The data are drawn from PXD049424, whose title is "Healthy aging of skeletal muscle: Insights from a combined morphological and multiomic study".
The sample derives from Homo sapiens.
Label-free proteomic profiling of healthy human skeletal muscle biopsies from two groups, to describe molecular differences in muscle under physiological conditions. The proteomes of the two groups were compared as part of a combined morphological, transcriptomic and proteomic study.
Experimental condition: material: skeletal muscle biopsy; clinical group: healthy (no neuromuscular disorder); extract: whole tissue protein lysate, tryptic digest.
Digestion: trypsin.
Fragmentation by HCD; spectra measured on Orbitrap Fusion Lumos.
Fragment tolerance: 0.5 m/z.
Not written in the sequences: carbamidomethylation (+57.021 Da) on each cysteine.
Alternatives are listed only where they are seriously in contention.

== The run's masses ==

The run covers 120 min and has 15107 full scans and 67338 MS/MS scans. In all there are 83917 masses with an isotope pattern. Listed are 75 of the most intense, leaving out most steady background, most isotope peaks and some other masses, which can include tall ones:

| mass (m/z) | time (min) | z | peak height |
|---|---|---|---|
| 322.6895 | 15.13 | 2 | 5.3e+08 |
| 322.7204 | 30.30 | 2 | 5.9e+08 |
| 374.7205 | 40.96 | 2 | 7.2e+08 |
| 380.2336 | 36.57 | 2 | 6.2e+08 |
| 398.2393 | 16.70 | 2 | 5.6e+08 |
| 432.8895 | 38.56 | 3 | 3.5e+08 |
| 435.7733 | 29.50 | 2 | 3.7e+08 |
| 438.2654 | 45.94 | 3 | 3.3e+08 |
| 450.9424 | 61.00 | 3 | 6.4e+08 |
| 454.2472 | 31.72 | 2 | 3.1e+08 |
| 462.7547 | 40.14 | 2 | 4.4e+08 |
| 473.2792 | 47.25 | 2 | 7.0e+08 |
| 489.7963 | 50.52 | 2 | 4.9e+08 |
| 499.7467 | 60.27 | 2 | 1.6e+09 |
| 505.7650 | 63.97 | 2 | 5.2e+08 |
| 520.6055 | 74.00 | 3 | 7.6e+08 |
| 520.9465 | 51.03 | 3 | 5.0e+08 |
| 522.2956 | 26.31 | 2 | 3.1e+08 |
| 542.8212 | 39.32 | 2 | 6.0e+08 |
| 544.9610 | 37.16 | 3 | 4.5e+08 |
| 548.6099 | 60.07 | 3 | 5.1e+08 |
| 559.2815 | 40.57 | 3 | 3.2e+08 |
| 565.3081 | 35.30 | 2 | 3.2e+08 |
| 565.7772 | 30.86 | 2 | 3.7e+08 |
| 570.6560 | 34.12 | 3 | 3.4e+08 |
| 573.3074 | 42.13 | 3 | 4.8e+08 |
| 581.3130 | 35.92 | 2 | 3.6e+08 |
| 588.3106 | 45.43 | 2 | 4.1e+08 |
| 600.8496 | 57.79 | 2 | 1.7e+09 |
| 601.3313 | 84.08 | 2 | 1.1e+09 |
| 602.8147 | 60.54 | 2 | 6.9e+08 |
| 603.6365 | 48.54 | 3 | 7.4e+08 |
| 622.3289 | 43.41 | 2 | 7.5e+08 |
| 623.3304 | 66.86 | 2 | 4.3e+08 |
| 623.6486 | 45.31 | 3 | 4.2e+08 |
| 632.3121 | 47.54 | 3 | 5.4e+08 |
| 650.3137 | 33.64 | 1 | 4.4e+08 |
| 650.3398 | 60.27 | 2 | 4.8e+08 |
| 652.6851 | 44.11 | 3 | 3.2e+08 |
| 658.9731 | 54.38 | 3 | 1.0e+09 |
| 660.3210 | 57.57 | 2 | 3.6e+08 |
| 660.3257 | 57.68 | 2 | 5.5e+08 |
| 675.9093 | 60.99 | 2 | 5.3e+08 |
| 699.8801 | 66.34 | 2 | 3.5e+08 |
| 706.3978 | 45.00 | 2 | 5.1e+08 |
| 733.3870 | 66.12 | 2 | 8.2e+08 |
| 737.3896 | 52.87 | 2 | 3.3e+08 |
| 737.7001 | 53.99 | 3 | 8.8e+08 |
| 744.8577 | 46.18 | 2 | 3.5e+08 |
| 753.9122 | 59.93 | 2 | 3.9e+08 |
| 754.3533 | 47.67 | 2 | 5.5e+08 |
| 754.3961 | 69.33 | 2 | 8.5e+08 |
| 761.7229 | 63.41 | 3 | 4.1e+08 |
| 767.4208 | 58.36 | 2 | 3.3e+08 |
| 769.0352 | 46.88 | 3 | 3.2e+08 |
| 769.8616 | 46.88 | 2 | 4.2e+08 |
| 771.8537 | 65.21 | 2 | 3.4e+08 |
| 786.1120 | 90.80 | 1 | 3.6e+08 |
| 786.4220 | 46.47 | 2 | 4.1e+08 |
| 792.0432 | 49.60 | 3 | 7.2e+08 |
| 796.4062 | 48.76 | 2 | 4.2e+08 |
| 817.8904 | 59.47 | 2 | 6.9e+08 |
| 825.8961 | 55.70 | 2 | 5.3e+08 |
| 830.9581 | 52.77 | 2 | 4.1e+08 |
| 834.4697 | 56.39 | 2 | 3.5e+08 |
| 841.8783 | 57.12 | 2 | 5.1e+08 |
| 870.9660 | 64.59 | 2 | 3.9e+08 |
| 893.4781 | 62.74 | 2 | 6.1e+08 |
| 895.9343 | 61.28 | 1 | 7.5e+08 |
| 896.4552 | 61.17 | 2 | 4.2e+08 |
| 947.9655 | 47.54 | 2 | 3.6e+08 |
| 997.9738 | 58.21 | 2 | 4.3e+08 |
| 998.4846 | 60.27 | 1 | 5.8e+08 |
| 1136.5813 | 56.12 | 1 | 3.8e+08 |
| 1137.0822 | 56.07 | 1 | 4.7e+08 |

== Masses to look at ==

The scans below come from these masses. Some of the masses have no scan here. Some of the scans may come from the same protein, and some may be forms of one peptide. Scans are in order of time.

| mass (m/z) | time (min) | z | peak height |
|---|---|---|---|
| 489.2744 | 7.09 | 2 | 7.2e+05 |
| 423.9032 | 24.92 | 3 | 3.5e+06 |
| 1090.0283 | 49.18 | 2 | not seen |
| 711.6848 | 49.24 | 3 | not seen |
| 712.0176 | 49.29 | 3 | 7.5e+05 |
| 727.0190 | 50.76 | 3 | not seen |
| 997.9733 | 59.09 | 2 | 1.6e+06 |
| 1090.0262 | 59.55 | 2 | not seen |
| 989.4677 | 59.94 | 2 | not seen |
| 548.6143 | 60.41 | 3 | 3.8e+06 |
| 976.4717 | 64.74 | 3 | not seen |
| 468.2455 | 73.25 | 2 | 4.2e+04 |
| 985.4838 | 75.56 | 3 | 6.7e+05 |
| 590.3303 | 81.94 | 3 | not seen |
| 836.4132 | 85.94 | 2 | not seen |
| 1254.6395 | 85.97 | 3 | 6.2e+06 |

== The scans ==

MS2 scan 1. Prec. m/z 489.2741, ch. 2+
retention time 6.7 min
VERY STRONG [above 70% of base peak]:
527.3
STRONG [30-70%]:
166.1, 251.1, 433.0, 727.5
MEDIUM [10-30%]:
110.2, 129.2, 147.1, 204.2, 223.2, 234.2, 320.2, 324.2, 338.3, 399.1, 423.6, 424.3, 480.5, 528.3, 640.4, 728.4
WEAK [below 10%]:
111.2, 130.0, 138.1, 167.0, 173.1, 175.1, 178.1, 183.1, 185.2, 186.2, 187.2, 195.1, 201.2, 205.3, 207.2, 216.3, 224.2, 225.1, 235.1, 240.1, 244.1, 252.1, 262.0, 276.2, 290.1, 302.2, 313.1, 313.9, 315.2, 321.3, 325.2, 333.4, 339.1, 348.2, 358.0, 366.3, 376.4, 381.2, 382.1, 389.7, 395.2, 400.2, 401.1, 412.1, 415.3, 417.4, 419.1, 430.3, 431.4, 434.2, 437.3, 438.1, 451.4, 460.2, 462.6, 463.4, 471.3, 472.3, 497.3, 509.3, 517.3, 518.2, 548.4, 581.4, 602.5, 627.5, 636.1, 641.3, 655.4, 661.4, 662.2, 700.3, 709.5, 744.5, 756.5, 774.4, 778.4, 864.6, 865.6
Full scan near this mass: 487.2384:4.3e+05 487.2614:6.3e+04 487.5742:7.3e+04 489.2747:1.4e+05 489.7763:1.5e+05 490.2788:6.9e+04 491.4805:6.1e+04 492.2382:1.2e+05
Potential peptides:
  IHSLPPEGK - high, 99%
From: Cytochrome c oxidase subunit 8A, mitochondrial (COX8A, P10176)
Peak assignments: 110.2 (imm(H)), 129.2 (y1-H2O), 147.1 (y1), 186.2 (y2-H2O), 204.2 (y2), 223.2 (a2), 234.2 (b2-NH3), 251.1 (b2), 320.2 (b3-H2O), 338.3 (b3), 430.3 (y4), 433.0 (y8²⁺), 451.4 (b4), 480.5 (parent-H2O²⁺), 509.3 (y5-H2O), 527.3 (y5), 528.3 (y5 13C), 548.4 (b5), 640.4 (y6), 641.3 (y6 13C), 709.5 (y7-H2O), 727.5 (y7), 728.4 (y7 13C), 756.5 (b7-H2O), 774.4 (b7), 864.6 (y8), 865.6 (y8 13C)

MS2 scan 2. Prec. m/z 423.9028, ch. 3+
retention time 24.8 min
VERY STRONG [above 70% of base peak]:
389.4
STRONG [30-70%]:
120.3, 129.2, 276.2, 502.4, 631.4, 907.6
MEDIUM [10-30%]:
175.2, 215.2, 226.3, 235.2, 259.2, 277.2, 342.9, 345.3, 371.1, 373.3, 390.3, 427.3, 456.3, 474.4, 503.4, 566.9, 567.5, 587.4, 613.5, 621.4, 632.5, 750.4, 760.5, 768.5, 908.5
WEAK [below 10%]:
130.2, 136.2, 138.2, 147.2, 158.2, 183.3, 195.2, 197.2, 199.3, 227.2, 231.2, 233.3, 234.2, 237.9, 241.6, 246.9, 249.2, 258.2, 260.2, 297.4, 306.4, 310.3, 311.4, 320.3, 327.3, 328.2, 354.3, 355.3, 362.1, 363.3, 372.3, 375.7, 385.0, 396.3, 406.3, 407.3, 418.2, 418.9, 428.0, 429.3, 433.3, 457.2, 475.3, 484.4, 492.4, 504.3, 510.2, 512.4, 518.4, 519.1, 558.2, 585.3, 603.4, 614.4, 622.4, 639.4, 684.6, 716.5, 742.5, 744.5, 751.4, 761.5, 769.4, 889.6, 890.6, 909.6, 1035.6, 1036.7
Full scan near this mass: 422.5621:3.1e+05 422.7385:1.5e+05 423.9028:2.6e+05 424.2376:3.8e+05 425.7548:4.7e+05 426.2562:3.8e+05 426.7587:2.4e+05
Potential peptides:
  HPKFEEILTR - high, 99%
From: Creatine kinase M-type (CKM, P06732)
Peak assignments: 120.3 (imm(F)), 175.2 (y1), 235.2 (b2), 258.2 (y2-H2O), 259.2 (y2-NH3), 276.2 (y2), 320.3 (b5²⁺), 345.3 (b3-H2O), 389.4 (y3), 390.3 (y3 13C), 418.2 (parent-H2O³⁺), 484.4 (y4-H2O), 492.4 (b4-H2O), 502.4 (y4), 503.4 (y4 13C), 518.4 (y8²⁺), 566.9 (y9²⁺), 613.5 (y5-H2O), 621.4 (b5-H2O), 631.4 (y5), 632.5 (y5 13C), 639.4 (b5), 750.4 (b6-H2O), 760.5 (y6), 761.5 (y6 13C), 768.5 (b6), 769.4 (b6 13C), 907.6 (y7), 908.5 (y7 13C), 1035.6 (y8), 1036.7 (y8 13C)

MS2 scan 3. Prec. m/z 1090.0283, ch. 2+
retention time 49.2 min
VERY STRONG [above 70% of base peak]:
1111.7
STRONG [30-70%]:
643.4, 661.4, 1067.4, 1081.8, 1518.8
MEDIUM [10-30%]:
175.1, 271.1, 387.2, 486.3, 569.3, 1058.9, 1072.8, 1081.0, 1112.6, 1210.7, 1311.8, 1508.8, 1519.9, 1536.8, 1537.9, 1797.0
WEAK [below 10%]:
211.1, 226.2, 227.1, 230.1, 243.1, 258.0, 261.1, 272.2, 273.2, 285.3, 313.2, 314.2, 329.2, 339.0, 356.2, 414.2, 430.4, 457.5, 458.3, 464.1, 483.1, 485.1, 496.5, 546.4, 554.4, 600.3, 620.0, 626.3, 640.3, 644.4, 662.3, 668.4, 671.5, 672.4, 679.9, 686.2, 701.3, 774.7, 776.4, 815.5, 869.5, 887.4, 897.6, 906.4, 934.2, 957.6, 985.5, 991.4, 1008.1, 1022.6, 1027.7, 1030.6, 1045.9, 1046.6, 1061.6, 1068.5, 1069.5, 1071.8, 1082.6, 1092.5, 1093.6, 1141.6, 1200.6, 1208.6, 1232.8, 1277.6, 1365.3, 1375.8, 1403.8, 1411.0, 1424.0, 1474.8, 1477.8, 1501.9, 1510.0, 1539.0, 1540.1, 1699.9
Potential peptides:
  RGTGGVDTAAVGS[Formyl]VFDVSNADR - very low, 35%
From: Creatine kinase M-type (CKM, P06732), if the peptide is right
Peak assignments: 175.1 (y1), 273.2 (y2-NH3), 626.3 (b7-NH3), 643.4 (b7), 661.4 (y6), 662.3 (y6 13C), 776.4 (y7), 815.5 (b9), 869.5 (b10-NH3), 906.4 (y8-NH3), 957.6 (a11), 985.5 (b11), 1022.6 (y9), 1081.0 (parent-H2O²⁺), 1375.8 (a15), 1403.8 (b15), 1518.8 (b16), 1519.9 (b16 13C), 1536.8 (y15), 1537.9 (y15 13C)

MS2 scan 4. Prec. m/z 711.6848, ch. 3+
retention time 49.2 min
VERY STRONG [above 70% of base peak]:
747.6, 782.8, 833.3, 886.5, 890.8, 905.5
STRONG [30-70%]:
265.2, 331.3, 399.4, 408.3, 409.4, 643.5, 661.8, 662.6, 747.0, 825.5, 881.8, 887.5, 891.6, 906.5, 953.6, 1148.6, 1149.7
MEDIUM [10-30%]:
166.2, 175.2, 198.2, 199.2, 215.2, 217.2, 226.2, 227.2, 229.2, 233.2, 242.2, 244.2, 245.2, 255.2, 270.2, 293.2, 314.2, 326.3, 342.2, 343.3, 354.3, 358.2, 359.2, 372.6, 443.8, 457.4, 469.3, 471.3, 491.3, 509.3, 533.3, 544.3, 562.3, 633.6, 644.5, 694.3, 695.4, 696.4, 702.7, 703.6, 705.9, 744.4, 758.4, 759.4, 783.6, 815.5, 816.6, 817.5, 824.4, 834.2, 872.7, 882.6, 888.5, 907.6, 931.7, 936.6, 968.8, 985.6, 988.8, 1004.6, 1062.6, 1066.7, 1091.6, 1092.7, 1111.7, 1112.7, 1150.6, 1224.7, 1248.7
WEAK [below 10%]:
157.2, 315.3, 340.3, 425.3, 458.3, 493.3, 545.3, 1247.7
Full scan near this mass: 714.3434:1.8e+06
Potential peptides: none found

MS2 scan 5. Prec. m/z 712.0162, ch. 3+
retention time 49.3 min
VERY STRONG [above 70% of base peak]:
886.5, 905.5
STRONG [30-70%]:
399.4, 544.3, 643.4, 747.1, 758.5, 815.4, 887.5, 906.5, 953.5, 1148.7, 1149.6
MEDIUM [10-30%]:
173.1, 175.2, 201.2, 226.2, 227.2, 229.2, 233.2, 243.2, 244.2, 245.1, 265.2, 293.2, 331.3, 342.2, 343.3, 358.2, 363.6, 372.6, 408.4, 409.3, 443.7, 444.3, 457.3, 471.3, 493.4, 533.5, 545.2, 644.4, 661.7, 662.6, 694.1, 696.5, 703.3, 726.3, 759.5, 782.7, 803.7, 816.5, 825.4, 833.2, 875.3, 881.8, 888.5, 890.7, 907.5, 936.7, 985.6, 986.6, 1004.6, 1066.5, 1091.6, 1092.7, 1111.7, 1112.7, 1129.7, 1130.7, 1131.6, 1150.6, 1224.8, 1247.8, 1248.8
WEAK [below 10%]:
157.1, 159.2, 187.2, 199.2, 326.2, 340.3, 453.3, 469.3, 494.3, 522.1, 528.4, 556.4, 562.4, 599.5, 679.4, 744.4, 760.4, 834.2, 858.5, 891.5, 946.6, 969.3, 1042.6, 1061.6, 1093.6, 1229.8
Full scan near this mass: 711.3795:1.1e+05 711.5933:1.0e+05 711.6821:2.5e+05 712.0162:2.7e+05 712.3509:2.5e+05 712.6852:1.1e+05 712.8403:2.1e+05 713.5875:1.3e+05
Potential peptides: no reliable match

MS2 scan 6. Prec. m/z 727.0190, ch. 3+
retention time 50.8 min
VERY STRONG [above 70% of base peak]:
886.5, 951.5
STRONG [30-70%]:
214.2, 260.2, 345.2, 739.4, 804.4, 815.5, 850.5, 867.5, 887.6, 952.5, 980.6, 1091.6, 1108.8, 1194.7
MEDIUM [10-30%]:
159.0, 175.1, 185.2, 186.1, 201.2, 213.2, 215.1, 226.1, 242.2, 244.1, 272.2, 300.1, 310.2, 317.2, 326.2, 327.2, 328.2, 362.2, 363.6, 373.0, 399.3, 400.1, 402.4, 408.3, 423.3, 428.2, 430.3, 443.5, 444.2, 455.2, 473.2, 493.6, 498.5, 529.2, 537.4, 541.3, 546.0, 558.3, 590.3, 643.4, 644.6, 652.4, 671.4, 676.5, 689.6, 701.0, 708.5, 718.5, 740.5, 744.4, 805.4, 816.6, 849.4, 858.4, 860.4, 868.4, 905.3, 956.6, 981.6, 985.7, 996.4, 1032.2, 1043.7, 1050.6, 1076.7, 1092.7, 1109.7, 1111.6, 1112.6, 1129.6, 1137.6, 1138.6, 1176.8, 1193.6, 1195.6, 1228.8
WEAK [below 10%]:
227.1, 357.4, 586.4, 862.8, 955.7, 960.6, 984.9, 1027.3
Potential peptides:
  RGTGGVDTAAVGSVFDVS[Formyl]NADR - fairly high, 85%
From: Creatine kinase M-type (CKM, P06732)
Peak assignments: 175.1 (y1), 214.2 (b2), 272.2 (y2-H2O), 373.0 (b8²⁺), 408.3 (b9²⁺), 493.6 (b11²⁺), 590.3 (y5), 643.4 (b7), 644.6 (b7 13C), 671.4 (y6-H2O), 718.5 (y14²⁺), 744.4 (b8), 804.4 (y7), 805.4 (y7 13C), 815.5 (b9), 816.6 (b9 13C), 886.5 (b10), 887.6 (b10 13C), 951.5 (y8), 952.5 (y8 13C), 985.7 (b11), 1050.6 (y9), 1111.6 (b13-H2O), 1112.6 (b13-H2O 13C), 1129.6 (b13), 1137.6 (y10), 1138.6 (y10 13C), 1194.7 (y11), 1195.6 (y11 13C), 1228.8 (b14)

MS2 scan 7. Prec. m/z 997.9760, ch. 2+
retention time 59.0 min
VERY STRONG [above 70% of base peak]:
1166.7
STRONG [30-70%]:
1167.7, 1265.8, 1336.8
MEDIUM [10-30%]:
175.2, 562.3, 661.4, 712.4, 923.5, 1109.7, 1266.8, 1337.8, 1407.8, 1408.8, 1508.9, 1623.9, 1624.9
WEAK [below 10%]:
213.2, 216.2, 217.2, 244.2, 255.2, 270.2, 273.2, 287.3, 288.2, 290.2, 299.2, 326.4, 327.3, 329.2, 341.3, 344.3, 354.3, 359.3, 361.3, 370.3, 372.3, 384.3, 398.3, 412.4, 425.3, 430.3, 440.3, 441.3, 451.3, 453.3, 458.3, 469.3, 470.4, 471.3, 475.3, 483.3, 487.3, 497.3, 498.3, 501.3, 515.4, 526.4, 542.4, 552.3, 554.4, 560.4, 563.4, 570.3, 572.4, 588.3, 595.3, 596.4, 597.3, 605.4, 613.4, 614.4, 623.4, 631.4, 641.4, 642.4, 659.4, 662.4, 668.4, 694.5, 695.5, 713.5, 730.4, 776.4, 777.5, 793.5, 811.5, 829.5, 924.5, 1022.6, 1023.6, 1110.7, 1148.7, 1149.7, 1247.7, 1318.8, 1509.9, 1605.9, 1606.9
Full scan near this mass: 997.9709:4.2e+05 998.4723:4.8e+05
Potential peptides:
  GTGGVDTAAVGSVFDVSNADR - high, 99%
From: Creatine kinase M-type (CKM, P06732)
Peak assignments: 175.2 (y1), 216.2 (b3), 255.2 (b4-H2O), 290.2 (y2), 344.3 (a5 or y3-NH3), 354.3 (b5-H2O), 361.3 (y3), 372.3 (b5), 458.3 (y4-NH3), 469.3 (b6-H2O), 470.4 (b6-H2O 13C), 475.3 (y4), 487.3 (b6), 562.3 (y5), 563.4 (y5 13C), 570.3 (b7-H2O), 588.3 (b7), 631.4 (a8), 641.4 (b8-H2O), 659.4 (b8), 661.4 (y6), 662.4 (y6 13C), 712.4 (b9-H2O), 713.5 (b9-H2O 13C), 730.4 (b9), 776.4 (y7), 777.5 (y7 13C), 811.5 (b10-H2O), 829.5 (b10), 923.5 (y8), 924.5 (y8 13C), 1022.6 (y9), 1023.6 (y9 13C), 1109.7 (y10), 1110.7 (y10 13C), 1148.7 (y11-H2O), 1166.7 (y11), 1167.7 (y11 13C), 1247.7 (y12-H2O), 1265.8 (y12), 1266.8 (y12 13C), 1318.8 (y13-H2O), 1336.8 (y13), 1337.8 (y13 13C), 1407.8 (y14), 1408.8 (y14 13C), 1508.9 (y15), 1509.9 (y15 13C), 1605.9 (y16-H2O), 1623.9 (y16), 1624.9 (y16 13C)

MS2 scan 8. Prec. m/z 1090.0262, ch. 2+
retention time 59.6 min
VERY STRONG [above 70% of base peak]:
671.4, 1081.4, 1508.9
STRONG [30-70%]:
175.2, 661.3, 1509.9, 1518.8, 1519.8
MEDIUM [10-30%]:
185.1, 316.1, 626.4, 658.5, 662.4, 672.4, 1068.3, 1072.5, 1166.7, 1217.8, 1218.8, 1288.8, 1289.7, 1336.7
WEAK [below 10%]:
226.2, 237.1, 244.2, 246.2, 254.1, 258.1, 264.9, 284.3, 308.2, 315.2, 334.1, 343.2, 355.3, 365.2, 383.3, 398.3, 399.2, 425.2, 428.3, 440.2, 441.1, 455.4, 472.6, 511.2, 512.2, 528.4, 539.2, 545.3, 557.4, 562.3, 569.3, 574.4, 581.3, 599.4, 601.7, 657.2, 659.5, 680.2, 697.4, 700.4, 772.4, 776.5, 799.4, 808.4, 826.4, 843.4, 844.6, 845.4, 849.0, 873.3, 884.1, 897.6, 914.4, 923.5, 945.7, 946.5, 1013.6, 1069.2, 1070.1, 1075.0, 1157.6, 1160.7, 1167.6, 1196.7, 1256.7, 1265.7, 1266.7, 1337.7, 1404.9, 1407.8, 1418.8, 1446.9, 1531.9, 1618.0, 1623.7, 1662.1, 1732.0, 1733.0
Relative to scan 7, the neutral mass is about 184.10 Da heavier. Recurring here: that scan's y6, y7, y8, y11, y12, y13, y14 and y15. Moved by the same mass: scan 7's b6 to 671.4 (b7 here), b7 to 772.4 (b8 here), b8 to 843.4 (b9 here), b9 to 914.4 (b10 here), b10 to 1013.6 (b11 here).
Potential peptides:
  [Formyl]-RGTGGVDTAAVGSVFDVSNADR - fairly high, 85%
From: Creatine kinase M-type (CKM, P06732)
Peak assignments: 175.2 (y1), 185.1 (b1), 315.2 (a3), 343.2 (b3), 383.3 (b4-NH3), 440.2 (b5-NH3), 528.4 (a6), 545.3 (y5-NH3), 562.3 (y5), 661.3 (y6), 662.4 (y6 13C), 671.4 (b7), 672.4 (b7 13C), 772.4 (b8), 776.5 (y7), 826.4 (b9-NH3), 843.4 (b9), 897.6 (b10-NH3), 914.4 (b10), 923.5 (y8), 945.7 (b20²⁺), 1013.6 (b11), 1081.4 (parent-H2O²⁺), 1157.6 (b13), 1166.7 (y11), 1167.6 (y11 13C), 1256.7 (b14), 1265.7 (y12), 1266.7 (y12 13C), 1336.7 (y13), 1337.7 (y13 13C), 1407.8 (y14), 1508.9 (y15), 1509.9 (y15 13C), 1518.8 (b16), 1519.8 (b16 13C), 1618.0 (b17)

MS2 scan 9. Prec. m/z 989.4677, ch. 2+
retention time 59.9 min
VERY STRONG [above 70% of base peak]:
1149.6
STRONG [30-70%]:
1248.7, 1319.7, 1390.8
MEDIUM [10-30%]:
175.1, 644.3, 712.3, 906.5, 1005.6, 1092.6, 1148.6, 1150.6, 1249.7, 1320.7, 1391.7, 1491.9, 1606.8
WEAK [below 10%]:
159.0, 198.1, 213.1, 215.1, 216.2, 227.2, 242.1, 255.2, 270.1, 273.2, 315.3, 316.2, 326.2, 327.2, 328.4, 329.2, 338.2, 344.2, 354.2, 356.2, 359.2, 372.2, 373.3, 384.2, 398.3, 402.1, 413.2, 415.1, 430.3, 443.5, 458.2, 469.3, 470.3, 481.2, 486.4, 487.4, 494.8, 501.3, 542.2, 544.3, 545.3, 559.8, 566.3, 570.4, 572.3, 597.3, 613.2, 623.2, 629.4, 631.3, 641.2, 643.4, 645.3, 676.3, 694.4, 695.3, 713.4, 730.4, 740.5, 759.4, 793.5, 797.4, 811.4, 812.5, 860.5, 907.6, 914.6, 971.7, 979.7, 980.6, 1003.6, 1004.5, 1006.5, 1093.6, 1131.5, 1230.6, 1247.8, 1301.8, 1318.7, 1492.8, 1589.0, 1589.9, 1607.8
Against scan 7, the neutral mass is about 17.02 Da lighter. Recurring here: scan 7's b3, b5, b6, b9 and y1. Shifted by that mass: scan 7's y4 to 458.2, y5 to 545.3, y6 to 644.3, y7 to 759.4, y8 to 906.5.
Potential peptides:
  GTGGVDTAAVGSVFDVSN[Ammonia-loss]ADR - low, 55%
From: Creatine kinase M-type (CKM, P06732), if the peptide is right
Peak assignments: 175.1 (y1), 198.1 (b3-H2O), 216.2 (b3), 255.2 (b4-H2O), 273.2 (b4), 344.2 (y3-NH3 or a5), 354.2 (b5-H2O), 372.2 (b5), 458.2 (y4), 469.3 (b6-H2O), 487.4 (b6), 545.3 (y5), 570.4 (b7-H2O), 631.3 (a8), 644.3 (y6), 645.3 (y6 13C), 712.3 (b9-H2O), 730.4 (b9), 759.4 (y7), 811.4 (b10-H2O), 812.5 (b10-H2O 13C), 906.5 (y8), 907.6 (y8 13C), 980.6 (parent-H2O²⁺), 1005.6 (y9), 1006.5 (y9 13C), 1092.6 (y10), 1093.6 (y10 13C), 1131.5 (y11-H2O), 1149.6 (y11), 1150.6 (y11 13C), 1230.6 (y12-H2O), 1248.7 (y12), 1249.7 (y12 13C), 1319.7 (y13), 1320.7 (y13 13C), 1390.8 (y14), 1391.7 (y14 13C), 1491.9 (y15), 1492.8 (y15 13C), 1606.8 (y16), 1607.8 (y16 13C)

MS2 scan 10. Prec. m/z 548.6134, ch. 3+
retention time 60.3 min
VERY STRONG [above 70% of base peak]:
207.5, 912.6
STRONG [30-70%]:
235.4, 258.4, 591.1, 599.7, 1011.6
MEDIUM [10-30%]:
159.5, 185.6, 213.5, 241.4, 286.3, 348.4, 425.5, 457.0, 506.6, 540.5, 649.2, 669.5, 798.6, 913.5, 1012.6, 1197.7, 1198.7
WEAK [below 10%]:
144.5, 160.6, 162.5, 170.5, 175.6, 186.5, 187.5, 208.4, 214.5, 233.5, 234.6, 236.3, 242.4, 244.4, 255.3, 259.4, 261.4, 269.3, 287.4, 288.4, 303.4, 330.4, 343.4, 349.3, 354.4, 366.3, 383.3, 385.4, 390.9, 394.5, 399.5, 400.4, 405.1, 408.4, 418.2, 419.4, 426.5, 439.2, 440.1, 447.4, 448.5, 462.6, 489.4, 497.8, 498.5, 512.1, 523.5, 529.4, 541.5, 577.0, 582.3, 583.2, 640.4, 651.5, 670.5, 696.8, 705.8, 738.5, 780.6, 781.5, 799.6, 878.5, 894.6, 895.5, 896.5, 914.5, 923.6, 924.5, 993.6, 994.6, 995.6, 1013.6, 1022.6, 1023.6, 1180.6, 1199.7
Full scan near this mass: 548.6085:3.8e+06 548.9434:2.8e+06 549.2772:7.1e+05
Potential peptides:
  SFLVWVNEEDHLR - high, 99%
From: Creatine kinase M-type (CKM, P06732)
Peak assignments: 207.5 (a2), 213.5 (y3²⁺), 235.4 (b2), 288.4 (y2), 348.4 (b3), 425.5 (y3), 426.5 (y3 13C), 447.4 (b4), 457.0 (y7²⁺), 506.6 (y8²⁺), 540.5 (y4), 541.5 (y4 13C), 599.7 (y9²⁺), 649.2 (y10²⁺), 669.5 (y5), 670.5 (y5 13C), 780.6 (y6-H2O), 781.5 (y6-H2O 13C), 798.6 (y6), 799.6 (y6 13C), 894.6 (y7-H2O), 895.5 (y7-NH3), 896.5 (y7-NH3 13C), 912.6 (y7), 913.5 (y7 13C), 1011.6 (y8), 1012.6 (y8 13C), 1197.7 (y9), 1198.7 (y9 13C)

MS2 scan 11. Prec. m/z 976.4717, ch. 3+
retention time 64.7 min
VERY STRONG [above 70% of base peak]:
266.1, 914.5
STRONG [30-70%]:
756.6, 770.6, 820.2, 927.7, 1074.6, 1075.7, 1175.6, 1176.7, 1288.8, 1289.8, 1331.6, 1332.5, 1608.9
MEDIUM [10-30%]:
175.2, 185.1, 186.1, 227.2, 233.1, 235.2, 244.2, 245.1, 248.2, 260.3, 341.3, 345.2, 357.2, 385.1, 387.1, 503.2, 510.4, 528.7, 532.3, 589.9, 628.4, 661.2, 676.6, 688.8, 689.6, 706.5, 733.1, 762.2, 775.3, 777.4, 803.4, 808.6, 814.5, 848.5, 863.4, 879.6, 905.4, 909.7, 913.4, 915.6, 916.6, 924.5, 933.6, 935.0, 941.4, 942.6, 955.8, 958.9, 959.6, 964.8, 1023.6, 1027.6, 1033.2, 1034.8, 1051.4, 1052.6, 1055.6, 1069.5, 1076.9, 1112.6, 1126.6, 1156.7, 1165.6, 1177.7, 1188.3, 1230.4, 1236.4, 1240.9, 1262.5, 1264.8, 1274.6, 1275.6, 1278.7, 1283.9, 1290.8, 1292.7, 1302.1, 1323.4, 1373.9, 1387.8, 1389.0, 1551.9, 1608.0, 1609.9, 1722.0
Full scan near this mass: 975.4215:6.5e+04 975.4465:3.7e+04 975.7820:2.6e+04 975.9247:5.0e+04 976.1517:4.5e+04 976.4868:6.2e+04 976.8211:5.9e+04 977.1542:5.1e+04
Potential peptides:
  AGHPFMWNQ[Deamidated]HLGYVLTCPSNLGTGLR - very low, 10%
  AGHPFMWN[Deamidated]QHLGYVLTCPSNLGTGLR - very low, 10%
  AGHPFMWNQHLGYVLTCPSN[Deamidated]LGTGLR - very low, 10%
  AGHPFMWNQHLGYVLTCPSNLGTGLR picked at isotope +1 - very low, 5%
From: Creatine kinase M-type (CKM, P06732), if the peptide is right
Peak assignments under the best match: 175.2 (y1), 248.2 (b3-H2O), 266.1 (b3), 345.2 (y3), 503.2 (y5), 510.4 (b5), 770.6 (b13²⁺), 820.2 (b14²⁺), 914.5 (y9), 915.6 (y9 13C), 927.7 (b16²⁺), 941.4 (b8), 1051.4 (y19²⁺), 1074.6 (y10), 1156.7 (b20²⁺), 1175.6 (y11), 1288.8 (y12), 1331.6 (y23²⁺), 1387.8 (y13), 1389.0 (y13 13C), 1608.0 (y15)

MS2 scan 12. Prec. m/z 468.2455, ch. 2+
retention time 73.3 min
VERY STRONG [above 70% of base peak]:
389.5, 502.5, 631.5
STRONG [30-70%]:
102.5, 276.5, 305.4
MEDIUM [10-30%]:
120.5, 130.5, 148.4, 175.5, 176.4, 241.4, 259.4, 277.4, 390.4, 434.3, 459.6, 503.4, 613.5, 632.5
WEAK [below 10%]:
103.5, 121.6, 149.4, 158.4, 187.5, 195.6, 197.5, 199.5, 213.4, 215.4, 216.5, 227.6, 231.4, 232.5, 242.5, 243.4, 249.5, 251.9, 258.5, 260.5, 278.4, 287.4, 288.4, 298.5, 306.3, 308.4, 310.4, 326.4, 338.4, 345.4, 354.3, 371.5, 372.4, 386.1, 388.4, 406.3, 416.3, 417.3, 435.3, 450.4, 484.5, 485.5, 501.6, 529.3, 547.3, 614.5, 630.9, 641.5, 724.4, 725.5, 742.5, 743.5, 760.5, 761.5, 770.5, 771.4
Relative to scan 2, the neutral mass is about 334.21 Da lighter. The peaks in common include scan 2's y1, y2, y3, y4, y5 and y6. Moved by the same mass: scan 2's b5 to 305.4 (b2 here), b6 to 434.3 (b3 here).
Potential peptides:
  [Formyl]-FEEILTR - medium, 80%
From: Creatine kinase M-type (CKM, P06732), if the peptide is right
Peak assignments: 120.5 (imm(F)), 148.4 (a1), 158.4 (y1-NH3), 175.5 (y1), 259.4 (y2-NH3), 276.5 (y2), 287.4 (b2-H2O), 305.4 (b2), 371.5 (y3-H2O), 389.5 (y3), 390.4 (y3 13C), 406.3 (a3), 416.3 (b3-H2O), 417.3 (b3-H2O 13C), 434.3 (b3), 435.3 (b3 13C), 459.6 (parent-H2O²⁺), 502.5 (y4), 503.4 (y4 13C), 547.3 (b4), 613.5 (y5-H2O), 631.5 (y5), 632.5 (y5 13C), 742.5 (y6-H2O), 760.5 (y6)

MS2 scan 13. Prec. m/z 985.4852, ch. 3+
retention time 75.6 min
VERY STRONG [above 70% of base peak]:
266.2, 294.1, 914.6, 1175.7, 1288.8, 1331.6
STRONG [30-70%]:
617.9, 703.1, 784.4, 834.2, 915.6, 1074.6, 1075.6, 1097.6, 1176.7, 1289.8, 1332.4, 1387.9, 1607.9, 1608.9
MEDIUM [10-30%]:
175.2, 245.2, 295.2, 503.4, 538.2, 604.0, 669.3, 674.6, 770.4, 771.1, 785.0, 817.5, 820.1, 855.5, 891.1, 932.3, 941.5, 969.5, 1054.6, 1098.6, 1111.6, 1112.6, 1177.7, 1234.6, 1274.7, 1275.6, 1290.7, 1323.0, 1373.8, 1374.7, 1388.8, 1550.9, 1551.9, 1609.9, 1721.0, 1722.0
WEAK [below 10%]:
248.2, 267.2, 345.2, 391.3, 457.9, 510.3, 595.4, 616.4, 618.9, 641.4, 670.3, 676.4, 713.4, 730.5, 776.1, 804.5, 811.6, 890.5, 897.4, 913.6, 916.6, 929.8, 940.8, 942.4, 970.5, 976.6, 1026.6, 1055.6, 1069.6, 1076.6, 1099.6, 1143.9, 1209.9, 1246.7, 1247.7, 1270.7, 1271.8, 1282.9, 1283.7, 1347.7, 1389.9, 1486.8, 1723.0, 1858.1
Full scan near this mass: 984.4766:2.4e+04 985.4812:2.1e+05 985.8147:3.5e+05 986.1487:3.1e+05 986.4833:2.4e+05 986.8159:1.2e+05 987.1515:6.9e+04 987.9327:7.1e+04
Potential peptides:
  [Formyl]-AGHPFMWNQHLGYVLTCPSNLGTGLR - medium, 65%
From: Creatine kinase M-type (CKM, P06732), if the peptide is right
Peak assignments: 175.2 (y1), 266.2 (a3), 294.1 (b3), 345.2 (y3), 391.3 (b4), 457.9 (y9²⁺), 503.4 (y5), 510.3 (a5), 538.2 (b5), 616.4 (y6), 617.9 (b10²⁺), 641.4 (a6), 669.3 (b6), 670.3 (b6 13C), 674.6 (b11²⁺), 703.1 (b12²⁺), 730.5 (y7), 776.1 (y14²⁺), 784.4 (b13²⁺), 804.5 (y15²⁺), 817.5 (y8), 834.2 (b14²⁺), 855.5 (b7), 890.5 (b15²⁺), 914.6 (y9), 915.6 (y9 13C), 929.8 (y17²⁺), 969.5 (b8), 970.5 (b8 13C), 1074.6 (y10), 1075.6 (y10 13C), 1097.6 (b9), 1098.6 (b9 13C), 1143.9 (y20²⁺), 1175.7 (y11), 1176.7 (y11 13C), 1234.6 (b10), 1270.7 (y12-H2O), 1271.8 (y12-NH3), 1282.9 (y22²⁺), 1288.8 (y12), 1289.8 (y12 13C), 1331.6 (y23²⁺), 1347.7 (b11), 1387.9 (y13), 1388.8 (y13 13C), 1550.9 (y14), 1551.9 (y14 13C), 1607.9 (y15), 1608.9 (y15 13C), 1721.0 (y16), 1722.0 (y16 13C), 1858.1 (y17)

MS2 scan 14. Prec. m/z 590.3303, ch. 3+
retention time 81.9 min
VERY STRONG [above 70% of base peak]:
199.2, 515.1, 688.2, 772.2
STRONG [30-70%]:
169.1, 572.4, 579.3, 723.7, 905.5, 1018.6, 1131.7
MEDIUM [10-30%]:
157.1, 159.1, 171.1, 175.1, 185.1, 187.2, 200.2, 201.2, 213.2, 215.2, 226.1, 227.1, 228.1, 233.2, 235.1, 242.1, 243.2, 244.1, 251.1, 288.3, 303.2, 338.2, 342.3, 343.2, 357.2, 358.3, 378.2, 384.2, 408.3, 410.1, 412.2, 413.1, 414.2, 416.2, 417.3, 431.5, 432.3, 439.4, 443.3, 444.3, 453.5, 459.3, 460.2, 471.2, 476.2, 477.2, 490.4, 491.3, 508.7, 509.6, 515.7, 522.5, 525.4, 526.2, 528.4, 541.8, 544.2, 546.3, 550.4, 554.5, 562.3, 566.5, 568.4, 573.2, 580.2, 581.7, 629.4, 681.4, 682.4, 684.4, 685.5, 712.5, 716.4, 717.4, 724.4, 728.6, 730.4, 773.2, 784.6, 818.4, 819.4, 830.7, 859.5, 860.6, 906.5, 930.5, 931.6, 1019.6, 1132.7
Potential peptides:
  LLPAGWILSHLETYR - high, 99%
From: Cytochrome c oxidase subunit 8A, mitochondrial (COX8A, P10176)
Peak assignments: 157.1 (y1-H2O), 159.1 (imm(W)), 175.1 (y1), 199.2 (a2), 338.2 (y2), 439.4 (y3), 453.5 (y7²⁺), 515.1 (y13³⁺), 550.4 (y4-H2O), 566.5 (y9²⁺), 568.4 (y4), 681.4 (y5), 688.2 (y11²⁺), 716.4 (b13²⁺), 723.7 (y12²⁺), 772.2 (y13²⁺), 818.4 (y6), 905.5 (y7), 906.5 (y7 13C), 1018.6 (y8), 1019.6 (y8 13C), 1131.7 (y9), 1132.7 (y9 13C)

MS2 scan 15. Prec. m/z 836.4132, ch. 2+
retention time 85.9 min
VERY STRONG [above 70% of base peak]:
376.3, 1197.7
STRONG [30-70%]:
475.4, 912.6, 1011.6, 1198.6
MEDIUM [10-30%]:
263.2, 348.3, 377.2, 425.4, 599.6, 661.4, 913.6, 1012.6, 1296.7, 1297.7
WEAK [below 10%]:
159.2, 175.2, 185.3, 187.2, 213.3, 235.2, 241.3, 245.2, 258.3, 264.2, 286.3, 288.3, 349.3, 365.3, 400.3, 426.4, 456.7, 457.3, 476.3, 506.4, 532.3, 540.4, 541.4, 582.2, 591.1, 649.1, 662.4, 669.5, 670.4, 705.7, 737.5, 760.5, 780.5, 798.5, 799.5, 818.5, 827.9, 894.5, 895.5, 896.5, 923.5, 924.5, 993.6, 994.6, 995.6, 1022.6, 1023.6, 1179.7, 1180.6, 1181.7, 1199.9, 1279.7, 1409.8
Relative to scan 10, the neutral mass is about 27.99 Da heavier. Shared peaks include scan 10's y5, y6, y7, y8, y8²⁺, y9, y9²⁺ and y10²⁺. Moved by the same mass: scan 10's b2 to 263.2, b3 to 376.3, b4 to 475.4.
Potential peptides:
  [Formyl]-SFLVWVNEEDHLR - fairly high, 90%
From: Creatine kinase M-type (CKM, P06732)
Peak assignments: 159.2 (imm(W)), 175.2 (y1), 235.2 (a2), 245.2 (b2-H2O), 263.2 (b2), 288.3 (y2), 348.3 (a3), 376.3 (b3), 377.2 (b3 13C), 425.4 (y3), 426.4 (y3 13C), 475.4 (b4), 476.3 (b4 13C), 506.4 (y8²⁺), 540.4 (y4), 541.4 (y4 13C), 599.6 (y9²⁺), 649.1 (y10²⁺), 661.4 (b5), 662.4 (b5 13C), 669.5 (y5), 670.4 (y5 13C), 760.5 (b6), 798.5 (y6), 799.5 (y6 13C), 895.5 (y7-NH3), 896.5 (y7-NH3 13C), 912.6 (y7), 913.6 (y7 13C), 994.6 (y8-NH3), 995.6 (y8-NH3 13C), 1011.6 (y8), 1012.6 (y8 13C), 1179.7 (y9-H2O), 1180.6 (y9-NH3), 1181.7 (y9-NH3 13C), 1197.7 (y9), 1198.6 (y9 13C), 1296.7 (y10), 1297.7 (y10 13C)

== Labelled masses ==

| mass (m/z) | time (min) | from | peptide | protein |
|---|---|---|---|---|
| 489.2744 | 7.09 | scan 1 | IHSLPPEGK | COX8A |
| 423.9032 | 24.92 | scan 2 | HPKFEEILTR | CKM |
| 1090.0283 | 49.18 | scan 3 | RGTGGVDTAAVGS[Formyl]VFDVSNADR (only a guess) | CKM, if the peptide is right |
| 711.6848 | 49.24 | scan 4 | not assigned | - |
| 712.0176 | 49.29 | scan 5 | not assigned | - |
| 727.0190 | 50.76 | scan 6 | RGTGGVDTAAVGSVFDVS[Formyl]NADR | CKM |
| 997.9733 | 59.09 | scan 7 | GTGGVDTAAVGSVFDVSNADR | CKM |
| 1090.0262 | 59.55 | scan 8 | [Formyl]-RGTGGVDTAAVGSVFDVSNADR | CKM |
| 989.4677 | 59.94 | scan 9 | GTGGVDTAAVGSVFDVSN[Ammonia-loss]ADR (uncertain) | CKM, if the peptide is right |
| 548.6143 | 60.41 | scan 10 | SFLVWVNEEDHLR | CKM |
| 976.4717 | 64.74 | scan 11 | AGHPFMWNQ[Deamidated]HLGYVLTCPSNLGTGLR (only a guess) | CKM, if the peptide is right |
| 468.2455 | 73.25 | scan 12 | [Formyl]-FEEILTR (uncertain) | CKM, if the peptide is right |
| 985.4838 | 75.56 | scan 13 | [Formyl]-AGHPFMWNQHLGYVLTCPSNLGTGLR (uncertain) | CKM, if the peptide is right |
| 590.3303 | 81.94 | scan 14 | LLPAGWILSHLETYR | COX8A |
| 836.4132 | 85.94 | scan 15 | [Formyl]-SFLVWVNEEDHLR | CKM |
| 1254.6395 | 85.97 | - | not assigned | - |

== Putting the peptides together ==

- Scans 1 and 14: 2 peptides of Cytochrome c oxidase subunit 8A, mitochondrial (COX8A, P10176). These scans cover residues 26-34 and 52-66 of its 69 residues.
- Scans 2, 6, 7, 8, 10 and 15: 4 peptides of Creatine kinase M-type (CKM, P06732). These scans cover residues 224-236, 305-314 and 320-341 of its 381 residues. Scans 3, 9, 11, 12 and 13 may belong here too.